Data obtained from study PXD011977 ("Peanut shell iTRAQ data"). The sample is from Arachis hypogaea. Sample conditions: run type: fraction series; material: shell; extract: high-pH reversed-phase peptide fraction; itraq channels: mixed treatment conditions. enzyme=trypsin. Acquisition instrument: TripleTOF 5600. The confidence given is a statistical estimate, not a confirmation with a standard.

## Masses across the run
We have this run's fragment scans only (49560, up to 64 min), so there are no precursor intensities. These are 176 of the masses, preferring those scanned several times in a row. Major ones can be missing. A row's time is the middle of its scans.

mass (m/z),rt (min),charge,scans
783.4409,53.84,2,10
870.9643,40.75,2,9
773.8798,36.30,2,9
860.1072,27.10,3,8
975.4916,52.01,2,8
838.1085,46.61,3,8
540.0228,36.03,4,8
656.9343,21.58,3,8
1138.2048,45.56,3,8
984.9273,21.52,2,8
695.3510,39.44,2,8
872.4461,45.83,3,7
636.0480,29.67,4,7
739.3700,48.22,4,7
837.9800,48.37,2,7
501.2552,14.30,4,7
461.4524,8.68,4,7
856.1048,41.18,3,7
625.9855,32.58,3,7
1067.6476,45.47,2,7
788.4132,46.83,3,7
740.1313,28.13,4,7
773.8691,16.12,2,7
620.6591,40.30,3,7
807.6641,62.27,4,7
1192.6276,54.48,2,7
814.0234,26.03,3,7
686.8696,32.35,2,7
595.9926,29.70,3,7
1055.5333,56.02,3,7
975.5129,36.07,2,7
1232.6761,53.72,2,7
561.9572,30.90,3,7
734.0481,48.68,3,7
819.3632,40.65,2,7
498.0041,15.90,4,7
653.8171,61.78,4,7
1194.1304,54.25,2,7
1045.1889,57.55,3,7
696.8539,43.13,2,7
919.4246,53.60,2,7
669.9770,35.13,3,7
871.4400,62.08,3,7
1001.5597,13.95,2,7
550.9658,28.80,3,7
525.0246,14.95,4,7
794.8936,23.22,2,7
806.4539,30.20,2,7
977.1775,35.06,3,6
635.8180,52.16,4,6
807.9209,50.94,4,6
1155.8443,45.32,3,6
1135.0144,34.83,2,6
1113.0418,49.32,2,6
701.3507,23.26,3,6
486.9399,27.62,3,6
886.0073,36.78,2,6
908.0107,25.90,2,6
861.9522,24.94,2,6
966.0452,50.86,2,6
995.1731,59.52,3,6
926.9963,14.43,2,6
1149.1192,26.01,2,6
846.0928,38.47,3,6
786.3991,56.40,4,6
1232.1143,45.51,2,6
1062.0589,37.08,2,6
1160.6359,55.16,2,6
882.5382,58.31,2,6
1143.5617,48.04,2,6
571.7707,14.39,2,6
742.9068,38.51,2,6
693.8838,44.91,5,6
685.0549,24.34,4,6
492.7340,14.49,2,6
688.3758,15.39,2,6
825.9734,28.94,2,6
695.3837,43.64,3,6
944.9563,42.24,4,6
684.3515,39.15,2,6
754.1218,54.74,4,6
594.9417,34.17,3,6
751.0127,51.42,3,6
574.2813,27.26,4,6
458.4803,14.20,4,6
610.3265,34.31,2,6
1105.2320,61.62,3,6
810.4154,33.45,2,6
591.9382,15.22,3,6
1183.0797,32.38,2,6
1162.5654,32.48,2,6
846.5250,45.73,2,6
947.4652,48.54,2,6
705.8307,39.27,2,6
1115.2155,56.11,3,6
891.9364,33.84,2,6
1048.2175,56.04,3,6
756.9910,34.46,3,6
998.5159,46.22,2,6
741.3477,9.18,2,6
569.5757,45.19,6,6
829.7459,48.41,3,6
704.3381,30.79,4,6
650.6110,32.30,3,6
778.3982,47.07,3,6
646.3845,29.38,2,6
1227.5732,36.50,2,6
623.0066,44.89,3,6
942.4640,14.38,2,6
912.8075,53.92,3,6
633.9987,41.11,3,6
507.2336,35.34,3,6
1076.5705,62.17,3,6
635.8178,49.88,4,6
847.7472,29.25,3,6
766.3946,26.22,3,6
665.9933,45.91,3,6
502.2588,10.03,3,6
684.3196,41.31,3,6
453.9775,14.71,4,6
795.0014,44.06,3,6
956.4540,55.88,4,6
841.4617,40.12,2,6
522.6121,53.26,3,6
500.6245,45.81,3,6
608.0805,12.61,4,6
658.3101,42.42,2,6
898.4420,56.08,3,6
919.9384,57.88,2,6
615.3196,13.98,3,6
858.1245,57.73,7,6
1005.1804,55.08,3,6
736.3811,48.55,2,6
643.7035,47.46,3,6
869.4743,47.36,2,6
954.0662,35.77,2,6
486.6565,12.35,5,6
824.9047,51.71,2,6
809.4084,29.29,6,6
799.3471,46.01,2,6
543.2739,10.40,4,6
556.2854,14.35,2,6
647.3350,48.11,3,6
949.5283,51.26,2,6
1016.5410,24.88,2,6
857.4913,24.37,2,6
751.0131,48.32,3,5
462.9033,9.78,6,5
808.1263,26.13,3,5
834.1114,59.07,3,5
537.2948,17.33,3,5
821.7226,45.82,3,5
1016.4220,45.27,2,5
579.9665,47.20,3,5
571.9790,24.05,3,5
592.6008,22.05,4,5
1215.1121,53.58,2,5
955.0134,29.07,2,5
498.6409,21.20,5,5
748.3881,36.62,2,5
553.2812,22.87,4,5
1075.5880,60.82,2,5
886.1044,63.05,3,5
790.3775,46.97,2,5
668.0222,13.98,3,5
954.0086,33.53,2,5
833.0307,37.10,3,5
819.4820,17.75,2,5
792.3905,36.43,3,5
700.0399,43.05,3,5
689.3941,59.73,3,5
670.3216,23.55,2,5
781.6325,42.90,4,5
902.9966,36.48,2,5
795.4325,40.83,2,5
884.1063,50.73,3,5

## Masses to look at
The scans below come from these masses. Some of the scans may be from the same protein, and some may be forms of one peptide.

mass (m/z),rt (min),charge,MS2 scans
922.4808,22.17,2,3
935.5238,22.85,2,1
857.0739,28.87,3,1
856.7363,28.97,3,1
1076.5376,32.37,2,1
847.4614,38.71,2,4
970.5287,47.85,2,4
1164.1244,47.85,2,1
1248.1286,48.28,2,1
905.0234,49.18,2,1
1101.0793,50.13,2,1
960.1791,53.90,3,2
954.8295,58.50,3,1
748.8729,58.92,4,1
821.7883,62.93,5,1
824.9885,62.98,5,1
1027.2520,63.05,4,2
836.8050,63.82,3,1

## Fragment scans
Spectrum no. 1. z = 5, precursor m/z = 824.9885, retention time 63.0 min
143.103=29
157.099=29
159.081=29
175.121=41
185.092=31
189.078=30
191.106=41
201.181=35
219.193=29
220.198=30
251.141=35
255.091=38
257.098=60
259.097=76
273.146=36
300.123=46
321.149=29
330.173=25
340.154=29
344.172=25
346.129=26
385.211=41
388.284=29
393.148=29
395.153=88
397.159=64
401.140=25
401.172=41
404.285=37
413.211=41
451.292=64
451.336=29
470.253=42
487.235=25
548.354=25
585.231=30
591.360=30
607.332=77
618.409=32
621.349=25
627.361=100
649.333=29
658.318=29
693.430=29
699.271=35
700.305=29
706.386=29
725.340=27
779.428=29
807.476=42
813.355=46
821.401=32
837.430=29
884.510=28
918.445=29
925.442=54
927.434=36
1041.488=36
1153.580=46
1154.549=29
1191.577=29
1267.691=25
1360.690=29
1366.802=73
Proposed peptide: [iTRAQ8plex]-STNVDK[iTRAQ8plex]IPSDLEGM[Oxidation]EMSMQHLLDLIDDMYR
Reliability: very weak
Other candidates: [iTRAQ8plex]-STNVDK[iTRAQ8plex]IPSDLEGMEMSM[Oxidation]QHLLDLIDDMYR [very weak]; [iTRAQ8plex]-STNVDK[iTRAQ8plex]IPSDLEGMEM[Oxidation]SMQHLLDLIDDMYR [very weak]
The doubt is over which residue is modified.
Annotated peaks (best match): 175.121 [y1], 321.149 [y2-17], 397.159 [int. MQH], 607.332 [b3], 627.361 [b6^2], 699.271 [y5], 706.386 [b4], 821.401 [b5], 925.442 [y7], 1153.580 [y9], 1366.802 [b7]

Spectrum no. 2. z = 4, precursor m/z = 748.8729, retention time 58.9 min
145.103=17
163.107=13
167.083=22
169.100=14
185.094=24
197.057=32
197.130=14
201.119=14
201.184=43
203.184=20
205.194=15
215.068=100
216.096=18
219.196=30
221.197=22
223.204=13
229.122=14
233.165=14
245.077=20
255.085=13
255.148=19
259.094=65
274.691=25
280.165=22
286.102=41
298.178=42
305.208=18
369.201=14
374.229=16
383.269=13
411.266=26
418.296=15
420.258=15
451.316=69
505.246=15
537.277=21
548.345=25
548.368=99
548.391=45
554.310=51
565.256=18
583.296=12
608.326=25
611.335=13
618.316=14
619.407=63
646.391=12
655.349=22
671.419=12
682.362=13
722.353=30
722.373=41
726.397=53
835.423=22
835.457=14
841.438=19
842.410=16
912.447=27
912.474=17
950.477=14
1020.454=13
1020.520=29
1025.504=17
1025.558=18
Proposed peptide: [iTRAQ8plex]-STDDLNSFASQLVSVVLADATPAGGPR
Reliability: strong
Annotated peaks: 185.094 [y4-17^2], 229.122 [y5^2], 255.148 [y2-17], 369.201 [y4-17], 383.269 [int. VVLA], 537.277 [y6-17], 554.310 [y6], 608.326 [b3], 655.349 [y7], 726.397 [y8], 841.438 [y9], 912.447 [y10], 950.477 [b6], 1020.454 [b7-17], 1025.558 [y11]

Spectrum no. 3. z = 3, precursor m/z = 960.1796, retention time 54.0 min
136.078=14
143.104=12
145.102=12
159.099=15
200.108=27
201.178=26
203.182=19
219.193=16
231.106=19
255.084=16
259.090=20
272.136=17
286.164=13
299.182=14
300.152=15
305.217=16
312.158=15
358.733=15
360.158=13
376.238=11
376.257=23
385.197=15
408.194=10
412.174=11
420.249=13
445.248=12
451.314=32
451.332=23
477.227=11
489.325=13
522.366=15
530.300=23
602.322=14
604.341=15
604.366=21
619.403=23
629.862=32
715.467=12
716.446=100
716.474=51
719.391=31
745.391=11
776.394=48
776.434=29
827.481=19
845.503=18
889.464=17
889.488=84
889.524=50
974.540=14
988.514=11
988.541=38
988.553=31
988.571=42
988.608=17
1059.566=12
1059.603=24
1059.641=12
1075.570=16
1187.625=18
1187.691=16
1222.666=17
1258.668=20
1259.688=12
Proposed peptide: [iTRAQ8plex]-ALDDGIVAQAALDVFTEEPPAK[iTRAQ8plex]
Reliability: very strong
Annotated peaks: 300.152 [int. ALD], 358.733 [y4^2], 376.257 [b1], 451.314 [y1], 477.227 [int. VFTE], 489.325 [b2], 522.366 [y2], 604.366 [b3], 619.403 [y3], 716.474 [y4], 719.391 [b4], 776.394 [b5], 827.481 [y5-18], 845.503 [y5], 889.488 [b6], 974.540 [y6], 988.553 [b7], 1059.603 [b8], 1075.570 [y7], 1187.625 [b9], 1222.666 [y8], 1258.668 [b10], 1259.688 [b10 M+1]

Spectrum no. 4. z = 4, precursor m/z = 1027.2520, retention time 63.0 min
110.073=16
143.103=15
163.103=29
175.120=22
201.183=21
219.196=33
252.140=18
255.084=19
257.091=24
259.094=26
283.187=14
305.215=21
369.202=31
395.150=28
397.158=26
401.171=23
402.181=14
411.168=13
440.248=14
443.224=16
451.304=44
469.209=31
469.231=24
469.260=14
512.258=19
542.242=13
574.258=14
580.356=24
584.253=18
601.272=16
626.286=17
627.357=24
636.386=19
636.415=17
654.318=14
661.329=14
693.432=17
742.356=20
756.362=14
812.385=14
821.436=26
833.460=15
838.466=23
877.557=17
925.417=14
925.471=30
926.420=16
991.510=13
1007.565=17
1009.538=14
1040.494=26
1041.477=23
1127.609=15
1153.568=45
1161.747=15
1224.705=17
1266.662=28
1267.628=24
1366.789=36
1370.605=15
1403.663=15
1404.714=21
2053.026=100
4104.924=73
Proposed peptide: [iTRAQ8plex]-STNVDK[iTRAQ8plex]IPSDLEGMEMSMQHLLDLIDDMYR isolated at M+1
Reliability: moderate
Other candidates: [iTRAQ8plex]-STNVDK[iTRAQ8plex]IPSDLEGMEMSMQ[Deamidated]HLLDLIDDMYR [very weak]
A deamidated peptide is hard to tell from a heavier isotope of the unmodified one.
Annotated peaks (best match): 110.073 [H immonium], 175.120 [y1], 305.215 [intact tag], 469.231 [y3], 542.242 [int. PSDLE], 584.253 [y4], 627.357 [b6^2], 812.385 [y6], 821.436 [b5], 833.460 [b10^2], 925.471 [y7], 1040.494 [y8], 1153.568 [y9], 1266.662 [y10], 1366.789 [b7], 1403.663 [y11], 2053.026 [prec^2]

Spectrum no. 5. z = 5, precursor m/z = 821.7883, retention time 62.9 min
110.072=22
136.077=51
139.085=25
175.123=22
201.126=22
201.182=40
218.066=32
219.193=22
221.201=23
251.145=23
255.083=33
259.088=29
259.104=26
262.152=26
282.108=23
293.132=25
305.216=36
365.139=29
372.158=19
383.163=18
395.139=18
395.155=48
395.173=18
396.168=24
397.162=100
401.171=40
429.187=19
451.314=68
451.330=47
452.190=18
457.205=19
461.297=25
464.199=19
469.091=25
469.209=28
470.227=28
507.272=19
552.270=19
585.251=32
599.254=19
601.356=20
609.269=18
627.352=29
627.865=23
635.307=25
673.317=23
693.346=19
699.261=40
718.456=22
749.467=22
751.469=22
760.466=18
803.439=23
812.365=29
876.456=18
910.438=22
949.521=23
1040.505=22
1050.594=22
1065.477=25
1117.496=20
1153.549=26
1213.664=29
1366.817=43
Proposed peptide: [iTRAQ8plex]-STNVDK[iTRAQ8plex]IPSDLEGMEMSMQHLLDLIDDMYR
Reliability: strong
Annotated peaks: 110.072 [H immonium], 136.077 [Y immonium], 175.123 [y1], 305.216 [intact tag], 397.162 [int. MQH], 452.190 [y3-17], 469.209 [y3], 627.352 [b6^2], 693.346 [y11-18^2], 699.261 [y5], 803.439 [b5-18], 812.365 [y6], 1040.505 [y8], 1153.549 [y9], 1366.817 [b7]

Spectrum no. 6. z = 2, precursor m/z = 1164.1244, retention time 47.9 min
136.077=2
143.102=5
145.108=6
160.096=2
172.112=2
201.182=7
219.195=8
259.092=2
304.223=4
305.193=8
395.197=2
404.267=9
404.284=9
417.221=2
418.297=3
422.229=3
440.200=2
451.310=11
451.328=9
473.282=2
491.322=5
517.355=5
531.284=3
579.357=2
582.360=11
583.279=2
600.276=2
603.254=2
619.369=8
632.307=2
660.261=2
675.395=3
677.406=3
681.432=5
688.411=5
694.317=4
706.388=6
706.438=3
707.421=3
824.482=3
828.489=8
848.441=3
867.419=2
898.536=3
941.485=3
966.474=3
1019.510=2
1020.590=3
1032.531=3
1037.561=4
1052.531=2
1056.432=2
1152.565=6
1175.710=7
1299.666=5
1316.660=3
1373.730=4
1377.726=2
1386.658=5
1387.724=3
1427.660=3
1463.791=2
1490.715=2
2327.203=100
Proposed peptide: [iTRAQ8plex]-VSQSPFSDYALFVMK[iTRAQ8plex]
Reliability: very strong
Annotated peaks: 136.077 [Y immonium], 404.284 [b1], 451.310 [y1], 491.322 [b2], 582.360 [y2], 619.369 [b3], 681.432 [y3], 688.411 [b4-18], 706.388 [b4], 828.489 [y4], 1019.510 [b7-18], 1037.561 [b7], 1152.565 [b8], 1175.710 [y7], 1377.726 [y9], 1386.658 [b10]

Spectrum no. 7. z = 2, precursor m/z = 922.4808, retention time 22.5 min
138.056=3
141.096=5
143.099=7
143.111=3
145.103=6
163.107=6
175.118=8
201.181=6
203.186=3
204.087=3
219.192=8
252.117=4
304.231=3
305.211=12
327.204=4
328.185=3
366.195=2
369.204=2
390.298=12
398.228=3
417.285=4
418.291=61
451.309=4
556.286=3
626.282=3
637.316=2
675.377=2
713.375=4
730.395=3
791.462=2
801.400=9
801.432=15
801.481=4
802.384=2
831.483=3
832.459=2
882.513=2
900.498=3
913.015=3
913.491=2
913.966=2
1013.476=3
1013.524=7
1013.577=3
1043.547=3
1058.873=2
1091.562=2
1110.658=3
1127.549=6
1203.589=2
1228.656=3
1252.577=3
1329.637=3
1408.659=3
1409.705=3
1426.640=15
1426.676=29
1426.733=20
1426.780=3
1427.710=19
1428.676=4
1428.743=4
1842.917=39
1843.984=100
Proposed peptide: [iTRAQ8plex]-LPTTNPDAPVMLDR
Reliability: very strong
Annotated peaks: 175.118 [y1], 305.211 [intact tag], 390.298 [a1], 418.291 [b1], 626.282 [int. PTTNPD], 713.375 [y6-17], 730.395 [y6], 801.432 [y7], 831.483 [b5], 913.491 [prec-18^2], 913.966 [prec-17^2], 1013.524 [y9], 1043.547 [b7], 1127.549 [y10], 1329.637 [y12], 1408.659 [y13-18], 1409.705 [y13-17], 1426.676 [y13], 1843.984 [prec]

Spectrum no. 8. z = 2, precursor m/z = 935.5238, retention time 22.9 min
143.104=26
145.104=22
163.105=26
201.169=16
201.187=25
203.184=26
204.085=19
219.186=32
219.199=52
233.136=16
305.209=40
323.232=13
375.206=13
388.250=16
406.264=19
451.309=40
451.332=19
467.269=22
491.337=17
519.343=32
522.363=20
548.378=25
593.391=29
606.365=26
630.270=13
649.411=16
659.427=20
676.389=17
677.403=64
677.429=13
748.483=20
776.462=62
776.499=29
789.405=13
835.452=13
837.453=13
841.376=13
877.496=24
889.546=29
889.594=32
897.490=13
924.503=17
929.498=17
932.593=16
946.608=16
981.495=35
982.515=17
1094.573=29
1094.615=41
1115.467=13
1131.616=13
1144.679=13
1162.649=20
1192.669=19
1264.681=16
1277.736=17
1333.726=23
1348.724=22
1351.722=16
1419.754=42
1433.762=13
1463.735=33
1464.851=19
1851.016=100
Proposed peptide: [iTRAQ8plex]-TLSAVLGSEDAAK[iTRAQ8plex]
Reliability: very strong
Annotated peaks: 305.209 [intact tag], 406.264 [b1], 451.309 [y1], 491.337 [a2], 519.343 [b2], 522.363 [y2], 593.391 [y3], 606.365 [b3], 649.411 [a4], 659.427 [b4-18], 676.389 [y11^2], 677.403 [b4], 748.483 [a5], 776.499 [b5], 837.453 [y5], 889.546 [b6], 924.503 [y6], 946.608 [b7], 981.495 [y7], 982.515 [y7 M+1], 1094.615 [y8], 1144.679 [b9-18], 1162.649 [b9], 1264.681 [y10], 1277.736 [b10], 1333.726 [y11-18], 1348.724 [b11], 1351.722 [y11], 1419.754 [b12], 1464.851 [y12]

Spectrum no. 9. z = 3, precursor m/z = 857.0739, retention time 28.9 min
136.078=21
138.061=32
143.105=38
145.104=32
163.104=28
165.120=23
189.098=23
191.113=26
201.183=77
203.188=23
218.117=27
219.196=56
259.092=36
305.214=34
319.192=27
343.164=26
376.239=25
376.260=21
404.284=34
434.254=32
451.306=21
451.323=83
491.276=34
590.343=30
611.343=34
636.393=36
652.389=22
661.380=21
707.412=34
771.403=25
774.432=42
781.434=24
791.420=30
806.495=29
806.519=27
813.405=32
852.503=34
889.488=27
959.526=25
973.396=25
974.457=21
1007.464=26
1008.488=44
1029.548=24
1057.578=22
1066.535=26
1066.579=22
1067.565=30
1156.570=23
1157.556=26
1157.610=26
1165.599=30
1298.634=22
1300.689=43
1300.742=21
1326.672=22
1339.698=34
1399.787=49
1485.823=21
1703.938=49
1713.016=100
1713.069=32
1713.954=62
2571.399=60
Proposed peptide: [iTRAQ8plex]-EC[Carbamidomethyl]ENLGFSGLALC[Carbamidomethyl]SDC[Carbamidomethyl]K[iTRAQ8plex] isolated at M+1
Reliability: moderate
Other candidates: [iTRAQ8plex]-EC[Carbamidomethyl]EN[Deamidated]LGFSGLALC[Carbamidomethyl]SDC[Carbamidomethyl]K[iTRAQ8plex] [very weak]
A deamidated peptide is hard to tell from a heavier isotope of the unmodified one.
Annotated peaks (best match): 305.214 [intact tag], 434.254 [b1], 451.323 [y1], 611.343 [y2], 813.405 [y4], 1007.464 [b6], 1157.556 [y7], 1298.634 [b9]

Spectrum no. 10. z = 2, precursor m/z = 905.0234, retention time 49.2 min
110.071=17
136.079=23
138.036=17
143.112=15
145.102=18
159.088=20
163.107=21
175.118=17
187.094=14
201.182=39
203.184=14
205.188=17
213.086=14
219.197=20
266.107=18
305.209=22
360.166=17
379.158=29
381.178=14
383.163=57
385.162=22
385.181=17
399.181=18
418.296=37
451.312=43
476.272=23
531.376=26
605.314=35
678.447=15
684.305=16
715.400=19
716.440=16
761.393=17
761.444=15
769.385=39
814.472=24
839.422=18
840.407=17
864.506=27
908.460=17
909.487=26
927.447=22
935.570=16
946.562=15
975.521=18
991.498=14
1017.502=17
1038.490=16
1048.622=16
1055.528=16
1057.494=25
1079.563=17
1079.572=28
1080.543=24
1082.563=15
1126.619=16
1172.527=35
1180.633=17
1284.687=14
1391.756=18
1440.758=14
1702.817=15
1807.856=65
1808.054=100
Proposed peptide: [iTRAQ8plex]-LIFAN[Deamidated]AIYFK[iTRAQ8plex]
Reliability: strong
Annotated peaks: 305.209 [intact tag], 418.296 [b1], 451.312 [y1], 531.376 [b2], 678.447 [b3], 761.444 [y3], 864.506 [b5], 1048.622 [b7], 1391.756 [y9]

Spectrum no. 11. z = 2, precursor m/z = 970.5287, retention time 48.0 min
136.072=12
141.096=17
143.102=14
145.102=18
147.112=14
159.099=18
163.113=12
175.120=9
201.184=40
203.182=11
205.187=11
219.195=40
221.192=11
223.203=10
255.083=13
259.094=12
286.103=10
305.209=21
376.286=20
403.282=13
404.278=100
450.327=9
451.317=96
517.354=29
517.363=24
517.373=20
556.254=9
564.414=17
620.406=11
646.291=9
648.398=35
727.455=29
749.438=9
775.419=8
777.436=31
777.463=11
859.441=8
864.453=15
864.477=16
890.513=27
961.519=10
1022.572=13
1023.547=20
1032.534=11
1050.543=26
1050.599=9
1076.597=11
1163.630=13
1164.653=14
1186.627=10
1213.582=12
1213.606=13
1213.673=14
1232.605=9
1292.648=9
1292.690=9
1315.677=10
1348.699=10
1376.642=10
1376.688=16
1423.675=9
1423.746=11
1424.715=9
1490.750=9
Proposed peptide: [iTRAQ8plex]-VLMESWYYLK[iTRAQ8plex]
Reliability: very strong
Annotated peaks: 136.072 [Y immonium], 305.209 [intact tag], 376.286 [a1], 404.278 [b1], 451.317 [y1], 517.363 [b2], 564.414 [y2], 620.406 [a3], 648.398 [b3], 727.455 [y3], 749.438 [a4], 777.436 [b4], 864.477 [b5], 890.513 [y4], 961.519 [prec-18^2], 1032.534 [b6-18], 1050.543 [b6], 1076.597 [y5], 1163.630 [y6], 1213.606 [b7], 1292.690 [y7], 1376.688 [b8], 1423.746 [y8]

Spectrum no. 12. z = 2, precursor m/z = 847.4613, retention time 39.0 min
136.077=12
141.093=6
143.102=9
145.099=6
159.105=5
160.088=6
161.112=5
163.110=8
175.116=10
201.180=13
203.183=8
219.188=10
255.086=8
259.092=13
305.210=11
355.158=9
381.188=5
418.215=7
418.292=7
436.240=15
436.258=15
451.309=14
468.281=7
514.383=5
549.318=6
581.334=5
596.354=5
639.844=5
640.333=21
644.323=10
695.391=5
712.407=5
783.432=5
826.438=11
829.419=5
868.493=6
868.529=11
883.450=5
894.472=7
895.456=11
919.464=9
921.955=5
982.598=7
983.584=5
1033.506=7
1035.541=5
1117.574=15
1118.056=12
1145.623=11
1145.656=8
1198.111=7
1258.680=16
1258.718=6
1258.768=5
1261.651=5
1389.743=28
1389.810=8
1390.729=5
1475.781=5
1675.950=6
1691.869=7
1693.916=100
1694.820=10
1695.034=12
Proposed peptide: [iTRAQ8plex]-MLYNPQEILLR
Reliability: very strong
Annotated peaks: 136.077 [Y immonium], 175.116 [y1], 305.210 [intact tag], 355.158 [int. PQE], 436.258 [b1], 514.383 [y4], 549.318 [b2], 581.334 [int. PQEIL], 712.407 [b3], 826.438 [b4], 868.529 [y7], 982.598 [y8], 983.584 [y8 M+1], 1033.506 [b6-18], 1145.623 [y9], 1258.718 [y10], 1389.743 [b9-17], 1390.729 [b9-17 M+1]
Another precursor seems to contribute: [iTRAQ8plex]-YQVSYVVDLRDHLPEWGR, charge 3, m/z 846.09; its peaks: 418.215 [y3], 644.323 [y5], 894.472 [y7], 1258.680 [b8]

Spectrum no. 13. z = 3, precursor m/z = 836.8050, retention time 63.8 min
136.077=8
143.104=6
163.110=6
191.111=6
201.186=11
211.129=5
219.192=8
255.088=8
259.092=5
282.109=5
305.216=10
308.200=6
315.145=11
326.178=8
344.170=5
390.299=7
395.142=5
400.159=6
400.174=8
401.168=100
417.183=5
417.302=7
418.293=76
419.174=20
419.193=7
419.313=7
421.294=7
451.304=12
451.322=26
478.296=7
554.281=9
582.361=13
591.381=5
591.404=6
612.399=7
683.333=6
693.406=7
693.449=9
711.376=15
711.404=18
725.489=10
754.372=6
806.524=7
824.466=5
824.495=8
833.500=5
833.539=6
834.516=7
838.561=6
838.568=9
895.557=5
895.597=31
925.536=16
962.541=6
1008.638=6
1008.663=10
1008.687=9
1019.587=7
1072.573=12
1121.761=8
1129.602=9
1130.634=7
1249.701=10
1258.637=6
Proposed peptide: [iTRAQ8plex]-IPPIIGLLEEGFTIEMK[iTRAQ8plex]
Reliability: very strong
Annotated peaks: 305.216 [intact tag], 308.200 [int. PPI], 390.299 [a1], 418.293 [b1], 451.322 [y1], 582.361 [y2], 591.381 [int. PPIIGL], 612.399 [b3], 693.406 [y3-18], 711.404 [y3], 725.489 [b4], 824.495 [y4], 838.568 [b5], 895.597 [b6], 925.536 [y5], 1008.687 [b7], 1072.573 [y6], 1121.761 [b8], 1129.602 [y7], 1258.637 [y8]

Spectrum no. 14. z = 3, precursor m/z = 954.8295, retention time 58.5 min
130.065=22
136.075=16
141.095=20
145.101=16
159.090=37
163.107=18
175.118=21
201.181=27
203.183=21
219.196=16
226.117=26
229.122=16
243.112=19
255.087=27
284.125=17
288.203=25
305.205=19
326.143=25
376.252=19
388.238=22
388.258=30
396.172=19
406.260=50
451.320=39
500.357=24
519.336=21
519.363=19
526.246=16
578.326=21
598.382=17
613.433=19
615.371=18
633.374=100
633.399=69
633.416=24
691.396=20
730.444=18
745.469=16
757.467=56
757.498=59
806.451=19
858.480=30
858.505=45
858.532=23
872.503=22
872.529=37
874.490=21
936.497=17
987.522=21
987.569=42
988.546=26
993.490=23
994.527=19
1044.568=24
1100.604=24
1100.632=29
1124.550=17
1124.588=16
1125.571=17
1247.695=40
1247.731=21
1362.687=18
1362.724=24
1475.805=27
Proposed peptide: [iTRAQ8plex]-TLNPQWNQTLDFLDDGSLLVLR
Reliability: very strong
Annotated peaks: 159.090 [W immonium], 175.118 [y1], 288.203 [y2], 406.260 [b1], 500.357 [y4], 519.336 [b2], 526.246 [int. NPQW], 613.433 [y5], 615.371 [b3-18], 633.399 [b3], 730.444 [b4], 757.498 [y7], 858.505 [b5], 872.529 [y8], 987.569 [y9], 994.527 [y17-17^2], 1044.568 [b6], 1100.632 [y10], 1247.695 [y11], 1362.724 [y12], 1475.805 [y13]
Another precursor seems to contribute: [iTRAQ8plex]-AMALNMGMLASYDQSVEFFK[iTRAQ8plex], charge 3, m/z 954.48; its peaks: 451.320 [y1], 578.326 [b3], 598.382 [y2], 874.490 [y4], 936.497 [b6], 1124.550 [b8]

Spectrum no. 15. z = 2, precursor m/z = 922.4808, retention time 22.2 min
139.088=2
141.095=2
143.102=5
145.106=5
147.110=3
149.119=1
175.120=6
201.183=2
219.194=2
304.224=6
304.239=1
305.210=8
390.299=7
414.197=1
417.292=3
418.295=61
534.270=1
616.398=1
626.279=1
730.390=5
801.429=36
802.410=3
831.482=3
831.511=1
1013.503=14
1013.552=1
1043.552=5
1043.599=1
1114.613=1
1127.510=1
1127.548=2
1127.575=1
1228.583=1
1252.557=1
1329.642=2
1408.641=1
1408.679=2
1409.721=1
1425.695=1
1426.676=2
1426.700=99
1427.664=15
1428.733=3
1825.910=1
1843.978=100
The same precursor as scan 7 and at about the same time. The peaks in common include that scan's b7, y1, y6, y7, y9, y10, y12 and y13.
Proposed peptide: [iTRAQ8plex]-LPTTNPDAPVMLDR
Reliability: very strong
Annotated peaks: 175.120 [y1], 305.210 [intact tag], 390.299 [a1], 414.197 [int. PTTN], 418.295 [b1], 534.270 [y4], 616.398 [b3], 626.279 [int. PTTNPD], 730.390 [y6], 801.429 [y7], 831.482 [b5], 1013.503 [y9], 1043.552 [b7], 1114.613 [b8], 1127.548 [y10], 1228.583 [y11], 1329.642 [y12], 1408.679 [y13-18], 1426.700 [y13], 1843.978 [prec]

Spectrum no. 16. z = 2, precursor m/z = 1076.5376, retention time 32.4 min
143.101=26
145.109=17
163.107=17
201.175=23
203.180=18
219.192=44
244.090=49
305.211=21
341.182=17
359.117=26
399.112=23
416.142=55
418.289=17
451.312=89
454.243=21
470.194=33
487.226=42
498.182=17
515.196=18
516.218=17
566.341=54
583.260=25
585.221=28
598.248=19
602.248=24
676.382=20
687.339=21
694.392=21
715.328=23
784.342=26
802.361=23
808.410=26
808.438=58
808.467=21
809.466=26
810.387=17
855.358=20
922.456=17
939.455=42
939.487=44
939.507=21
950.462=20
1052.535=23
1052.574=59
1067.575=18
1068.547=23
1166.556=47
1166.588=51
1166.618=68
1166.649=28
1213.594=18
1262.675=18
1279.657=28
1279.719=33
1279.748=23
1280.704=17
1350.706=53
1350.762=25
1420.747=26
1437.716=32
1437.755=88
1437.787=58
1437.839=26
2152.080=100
Proposed peptide: NEDGVSLSALNLMNQDK[iTRAQ8plex]
Reliability: very strong
Annotated peaks: 244.090 [b2], 305.211 [intact tag], 359.117 [b3], 399.112 [b4-17], 416.142 [b4], 451.312 [y1], 487.226 [int. LMNQ], 498.182 [b5-17], 515.196 [b5], 566.341 [y2], 585.221 [b6-17], 602.248 [b6], 676.382 [y3-18], 694.392 [y3], 715.328 [b7], 784.342 [b8-18], 802.361 [b8], 808.438 [y4], 855.358 [b9-18], 922.456 [y5-17], 939.487 [y5], 1052.574 [y6], 1067.575 [prec-18^2], 1166.618 [y7], 1213.594 [b12], 1262.675 [y8-17], 1279.719 [y8], 1280.704 [y8 M+1], 1350.762 [y9], 1420.747 [y10-17], 1437.755 [y10], 2152.080 [prec]

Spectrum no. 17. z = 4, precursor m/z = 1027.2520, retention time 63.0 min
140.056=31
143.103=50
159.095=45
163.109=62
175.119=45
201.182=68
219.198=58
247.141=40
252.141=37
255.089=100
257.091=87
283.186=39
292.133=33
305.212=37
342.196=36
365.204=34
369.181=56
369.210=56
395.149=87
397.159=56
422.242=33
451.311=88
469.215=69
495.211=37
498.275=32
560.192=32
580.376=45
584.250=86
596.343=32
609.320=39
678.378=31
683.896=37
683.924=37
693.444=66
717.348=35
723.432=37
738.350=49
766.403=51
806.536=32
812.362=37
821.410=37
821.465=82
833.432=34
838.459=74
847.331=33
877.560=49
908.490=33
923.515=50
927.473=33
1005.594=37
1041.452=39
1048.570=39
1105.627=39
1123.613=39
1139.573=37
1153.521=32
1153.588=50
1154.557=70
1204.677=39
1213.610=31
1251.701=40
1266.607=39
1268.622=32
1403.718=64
Proposed peptide: [iTRAQ8plex]-STNVDK[iTRAQ8plex]IPSDLEGMEMSMQHLLDLIDDMYR isolated at M+1
Reliability: strong
Annotated peaks: 175.119 [y1], 305.212 [intact tag], 397.159 [int. MQH], 469.215 [y3], 584.250 [y4], 683.924 [b7^2], 723.432 [b8-18^2], 766.403 [y12^2], 812.362 [y6], 821.410 [b5], 1048.570 [b14^2], 1153.588 [y9], 1213.610 [b17-17^2], 1266.607 [y10], 1403.718 [y11]

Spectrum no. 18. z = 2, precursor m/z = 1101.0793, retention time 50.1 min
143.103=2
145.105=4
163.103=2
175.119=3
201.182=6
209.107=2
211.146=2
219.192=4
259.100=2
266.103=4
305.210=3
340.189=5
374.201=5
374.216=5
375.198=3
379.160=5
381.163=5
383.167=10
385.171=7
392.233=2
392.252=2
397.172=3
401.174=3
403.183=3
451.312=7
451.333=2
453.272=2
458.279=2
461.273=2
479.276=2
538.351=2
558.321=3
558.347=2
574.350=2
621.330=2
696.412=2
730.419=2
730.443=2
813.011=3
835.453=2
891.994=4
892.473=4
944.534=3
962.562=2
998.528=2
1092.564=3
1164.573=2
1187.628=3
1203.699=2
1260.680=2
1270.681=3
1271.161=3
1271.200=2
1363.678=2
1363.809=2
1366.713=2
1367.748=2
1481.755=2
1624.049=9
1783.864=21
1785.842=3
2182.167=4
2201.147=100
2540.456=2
Proposed peptide: [iTRAQ8plex]-SSINEYLQELVYSPVR
Reliability: strong
Annotated peaks: 175.119 [y1], 305.210 [intact tag], 392.252 [b1], 458.279 [y4], 461.273 [b2-18], 479.276 [b2], 574.350 [b3-18], 621.330 [y5], 835.453 [b5], 944.534 [y8-18], 962.562 [y8], 998.528 [b6], 1092.564 [prec-17^2], 1203.699 [y10], 1366.713 [y11], 1481.755 [b10]

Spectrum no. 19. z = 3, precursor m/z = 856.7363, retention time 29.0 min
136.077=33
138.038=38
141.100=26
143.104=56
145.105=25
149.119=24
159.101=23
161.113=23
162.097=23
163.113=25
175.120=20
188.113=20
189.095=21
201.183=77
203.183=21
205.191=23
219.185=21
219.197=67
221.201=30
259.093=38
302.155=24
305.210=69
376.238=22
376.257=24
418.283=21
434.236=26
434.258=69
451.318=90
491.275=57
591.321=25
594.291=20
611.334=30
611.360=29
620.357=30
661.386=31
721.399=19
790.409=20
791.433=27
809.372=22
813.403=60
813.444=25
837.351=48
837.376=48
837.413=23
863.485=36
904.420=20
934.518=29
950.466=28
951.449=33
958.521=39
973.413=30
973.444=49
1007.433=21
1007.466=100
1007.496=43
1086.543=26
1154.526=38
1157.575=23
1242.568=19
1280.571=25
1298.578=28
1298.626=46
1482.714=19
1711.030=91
Proposed peptide: [iTRAQ8plex]-EC[Carbamidomethyl]ENLGFSGLALC[Carbamidomethyl]SDC[Carbamidomethyl]K[iTRAQ8plex]
Reliability: very strong
Annotated peaks: 305.210 [intact tag], 434.258 [b1], 451.318 [y1], 594.291 [b2], 611.360 [y2], 809.372 [a4], 813.403 [y4], 837.376 [b4], 950.466 [b5], 973.444 [y5], 1007.466 [b6], 1086.543 [y6], 1154.526 [b7], 1157.575 [y7], 1280.571 [b9-18], 1298.578 [b9], 1482.714 [b11]

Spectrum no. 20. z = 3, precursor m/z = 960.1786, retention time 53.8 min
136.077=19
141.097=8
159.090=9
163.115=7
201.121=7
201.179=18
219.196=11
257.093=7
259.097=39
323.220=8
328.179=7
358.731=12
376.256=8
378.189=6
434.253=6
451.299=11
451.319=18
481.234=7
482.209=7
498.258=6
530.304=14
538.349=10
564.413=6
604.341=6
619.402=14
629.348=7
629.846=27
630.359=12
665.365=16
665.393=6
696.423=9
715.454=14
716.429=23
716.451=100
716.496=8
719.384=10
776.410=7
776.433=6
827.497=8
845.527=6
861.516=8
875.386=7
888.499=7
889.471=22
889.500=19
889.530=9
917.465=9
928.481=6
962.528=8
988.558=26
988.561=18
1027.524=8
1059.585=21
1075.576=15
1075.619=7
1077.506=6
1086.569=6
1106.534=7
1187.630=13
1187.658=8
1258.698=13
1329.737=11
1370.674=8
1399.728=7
The same precursor as scan 3 and at about the same time. Shared peaks include scan 3's b5, b6, b7, b8, y1, y3, y4^2 and y7.
Proposed peptide: [iTRAQ8plex]-ALDDGIVAQAALDVFTEEPPAK[iTRAQ8plex]
Reliability: very strong
Annotated peaks: 358.731 [y4^2], 376.256 [b1], 451.319 [y1], 604.341 [b3], 619.402 [y3], 716.451 [y4], 719.384 [b4], 776.410 [b5], 827.497 [y5-18], 845.527 [y5], 889.500 [b6], 988.561 [b7], 1059.585 [b8], 1075.576 [y7], 1187.658 [b9], 1258.698 [b10], 1329.737 [b11]

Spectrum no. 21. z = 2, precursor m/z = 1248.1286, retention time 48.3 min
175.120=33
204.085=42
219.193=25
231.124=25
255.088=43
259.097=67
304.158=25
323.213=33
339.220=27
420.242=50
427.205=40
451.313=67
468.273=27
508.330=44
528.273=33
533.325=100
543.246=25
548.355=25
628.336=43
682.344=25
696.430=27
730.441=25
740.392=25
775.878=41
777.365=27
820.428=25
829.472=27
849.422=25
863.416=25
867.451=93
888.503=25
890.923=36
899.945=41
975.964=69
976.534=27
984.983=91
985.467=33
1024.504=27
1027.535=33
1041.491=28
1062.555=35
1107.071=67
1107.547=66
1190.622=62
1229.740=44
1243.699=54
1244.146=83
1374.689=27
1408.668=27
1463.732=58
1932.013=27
Proposed peptide: none found

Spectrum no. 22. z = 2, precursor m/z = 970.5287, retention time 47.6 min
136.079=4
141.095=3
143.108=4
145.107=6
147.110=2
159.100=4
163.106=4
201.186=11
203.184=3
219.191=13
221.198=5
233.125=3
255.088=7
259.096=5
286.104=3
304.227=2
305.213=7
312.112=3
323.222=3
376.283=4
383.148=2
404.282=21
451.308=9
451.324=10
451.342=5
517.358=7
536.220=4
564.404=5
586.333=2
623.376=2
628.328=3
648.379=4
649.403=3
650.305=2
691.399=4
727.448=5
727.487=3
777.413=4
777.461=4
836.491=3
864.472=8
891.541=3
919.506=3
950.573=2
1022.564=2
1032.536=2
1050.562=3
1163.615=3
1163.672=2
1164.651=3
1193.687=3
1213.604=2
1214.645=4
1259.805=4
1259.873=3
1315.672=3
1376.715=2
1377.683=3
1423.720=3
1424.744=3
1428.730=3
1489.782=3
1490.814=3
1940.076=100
Same precursor as scan 11 and at about the same time. The peaks in common include scan 11's b6, b7, b8, y1, y2, y3, y6 and y8.
Proposed peptide: [iTRAQ8plex]-VLMESWYYLK[iTRAQ8plex]
Reliability: very strong
Annotated peaks: 305.213 [intact tag], 376.283 [a1], 404.282 [b1], 451.324 [y1], 517.358 [b2], 564.404 [y2], 727.448 [y3], 777.461 [b4], 836.491 [a5], 864.472 [b5], 1022.564 [a6], 1032.536 [b6-18], 1050.562 [b6], 1163.615 [y6], 1213.604 [b7], 1376.715 [b8], 1423.720 [y8], 1424.744 [y8 M+1], 1489.782 [b9], 1940.076 [prec]

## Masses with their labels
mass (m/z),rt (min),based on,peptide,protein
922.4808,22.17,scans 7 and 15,[iTRAQ8plex]-LPTTNPDAPVMLDR,caffeate O-methyltransferase (A0A445B683)
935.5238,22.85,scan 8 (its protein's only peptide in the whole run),[iTRAQ8plex]-TLSAVLGSEDAAK[iTRAQ8plex],Inhibitor I9 domain-containing protein (A0A445AHU6) (rests on one peptide)
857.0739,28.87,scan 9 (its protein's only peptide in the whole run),[iTRAQ8plex]-EC[Carbamidomethyl]ENLGFSGLALC[Carbamidomethyl]SDC[Carbamidomethyl]K[iTRAQ8plex] isolated at M+1 (uncertain),C2 domain-containing protein (A0A445B7J2) (rests on one peptide)
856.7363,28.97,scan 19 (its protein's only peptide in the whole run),[iTRAQ8plex]-EC[Carbamidomethyl]ENLGFSGLALC[Carbamidomethyl]SDC[Carbamidomethyl]K[iTRAQ8plex],C2 domain-containing protein (A0A445B7J2) (rests on one peptide)
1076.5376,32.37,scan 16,NEDGVSLSALNLMNQDK[iTRAQ8plex],caffeate O-methyltransferase (A0A445B683)
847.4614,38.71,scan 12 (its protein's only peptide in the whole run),[iTRAQ8plex]-MLYNPQEILLR,Zinc finger CCCH domain-containing protein (A0A445A7D1) (rests on one peptide)
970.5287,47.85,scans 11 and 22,[iTRAQ8plex]-VLMESWYYLK[iTRAQ8plex],caffeate O-methyltransferase (A0A445B683)
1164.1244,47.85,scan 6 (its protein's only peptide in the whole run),[iTRAQ8plex]-VSQSPFSDYALFVMK[iTRAQ8plex],Uncharacterized protein (A0A445CR69) (rests on one peptide)
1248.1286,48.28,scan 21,no label,-
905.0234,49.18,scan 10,[iTRAQ8plex]-LIFAN[Deamidated]AIYFK[iTRAQ8plex],Protein kinase domain-containing protein (A0A445CBV1)
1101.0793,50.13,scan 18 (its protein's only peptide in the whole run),[iTRAQ8plex]-SSINEYLQELVYSPVR,Amidase domain-containing protein (A0A445E3H1) (rests on one peptide)
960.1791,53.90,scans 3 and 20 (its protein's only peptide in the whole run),[iTRAQ8plex]-ALDDGIVAQAALDVFTEEPPAK[iTRAQ8plex],D-3-phosphoglycerate dehydrogenase (A0A444ZB77) (rests on one peptide)
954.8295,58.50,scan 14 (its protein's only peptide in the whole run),[iTRAQ8plex]-TLNPQWNQTLDFLDDGSLLVLR,C2 domain-containing protein (A0A445DXC0) (rests on one peptide)
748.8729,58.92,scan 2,[iTRAQ8plex]-STDDLNSFASQLVSVVLADATPAGGPR,Protein kinase domain-containing protein (A0A445CBV1)
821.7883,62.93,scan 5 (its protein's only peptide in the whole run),[iTRAQ8plex]-STNVDK[iTRAQ8plex]IPSDLEGMEMSMQHLLDLIDDMYR,Eukaryotic translation initiation factor 3 subunit F (A0A444X2Q0) (rests on one peptide)
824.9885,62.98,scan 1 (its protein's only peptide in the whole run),[iTRAQ8plex]-STNVDK[iTRAQ8plex]IPSDLEGM[Oxidation]EMSMQHLLDLIDDMYR (site uncertain),Eukaryotic translation initiation factor 3 subunit F (A0A444X2Q0) (rests on one peptide)
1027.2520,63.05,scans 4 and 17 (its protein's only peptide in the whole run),[iTRAQ8plex]-STNVDK[iTRAQ8plex]IPSDLEGMEMSMQHLLDLIDDMYR isolated at M+1,Eukaryotic translation initiation factor 3 subunit F (A0A444X2Q0) (rests on one peptide)
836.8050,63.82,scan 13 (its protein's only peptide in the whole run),[iTRAQ8plex]-IPPIIGLLEEGFTIEMK[iTRAQ8plex],Uncharacterized protein (A0A445D3G2) (rests on one peptide)

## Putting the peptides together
- Scans 2 and 10: 2 peptides of Protein kinase domain-containing protein (Ahy_A07g034302, A0A445CBV1). These scans cover residues 65-91 and 165-174 of its 706 residues.
- Scans 7, 11, 15, 16 and 22: 3 peptides of caffeate O-methyltransferase (Ahy_A10g048910, A0A445B683). These scans cover residues 66-79 and 118-144 of its 365 residues.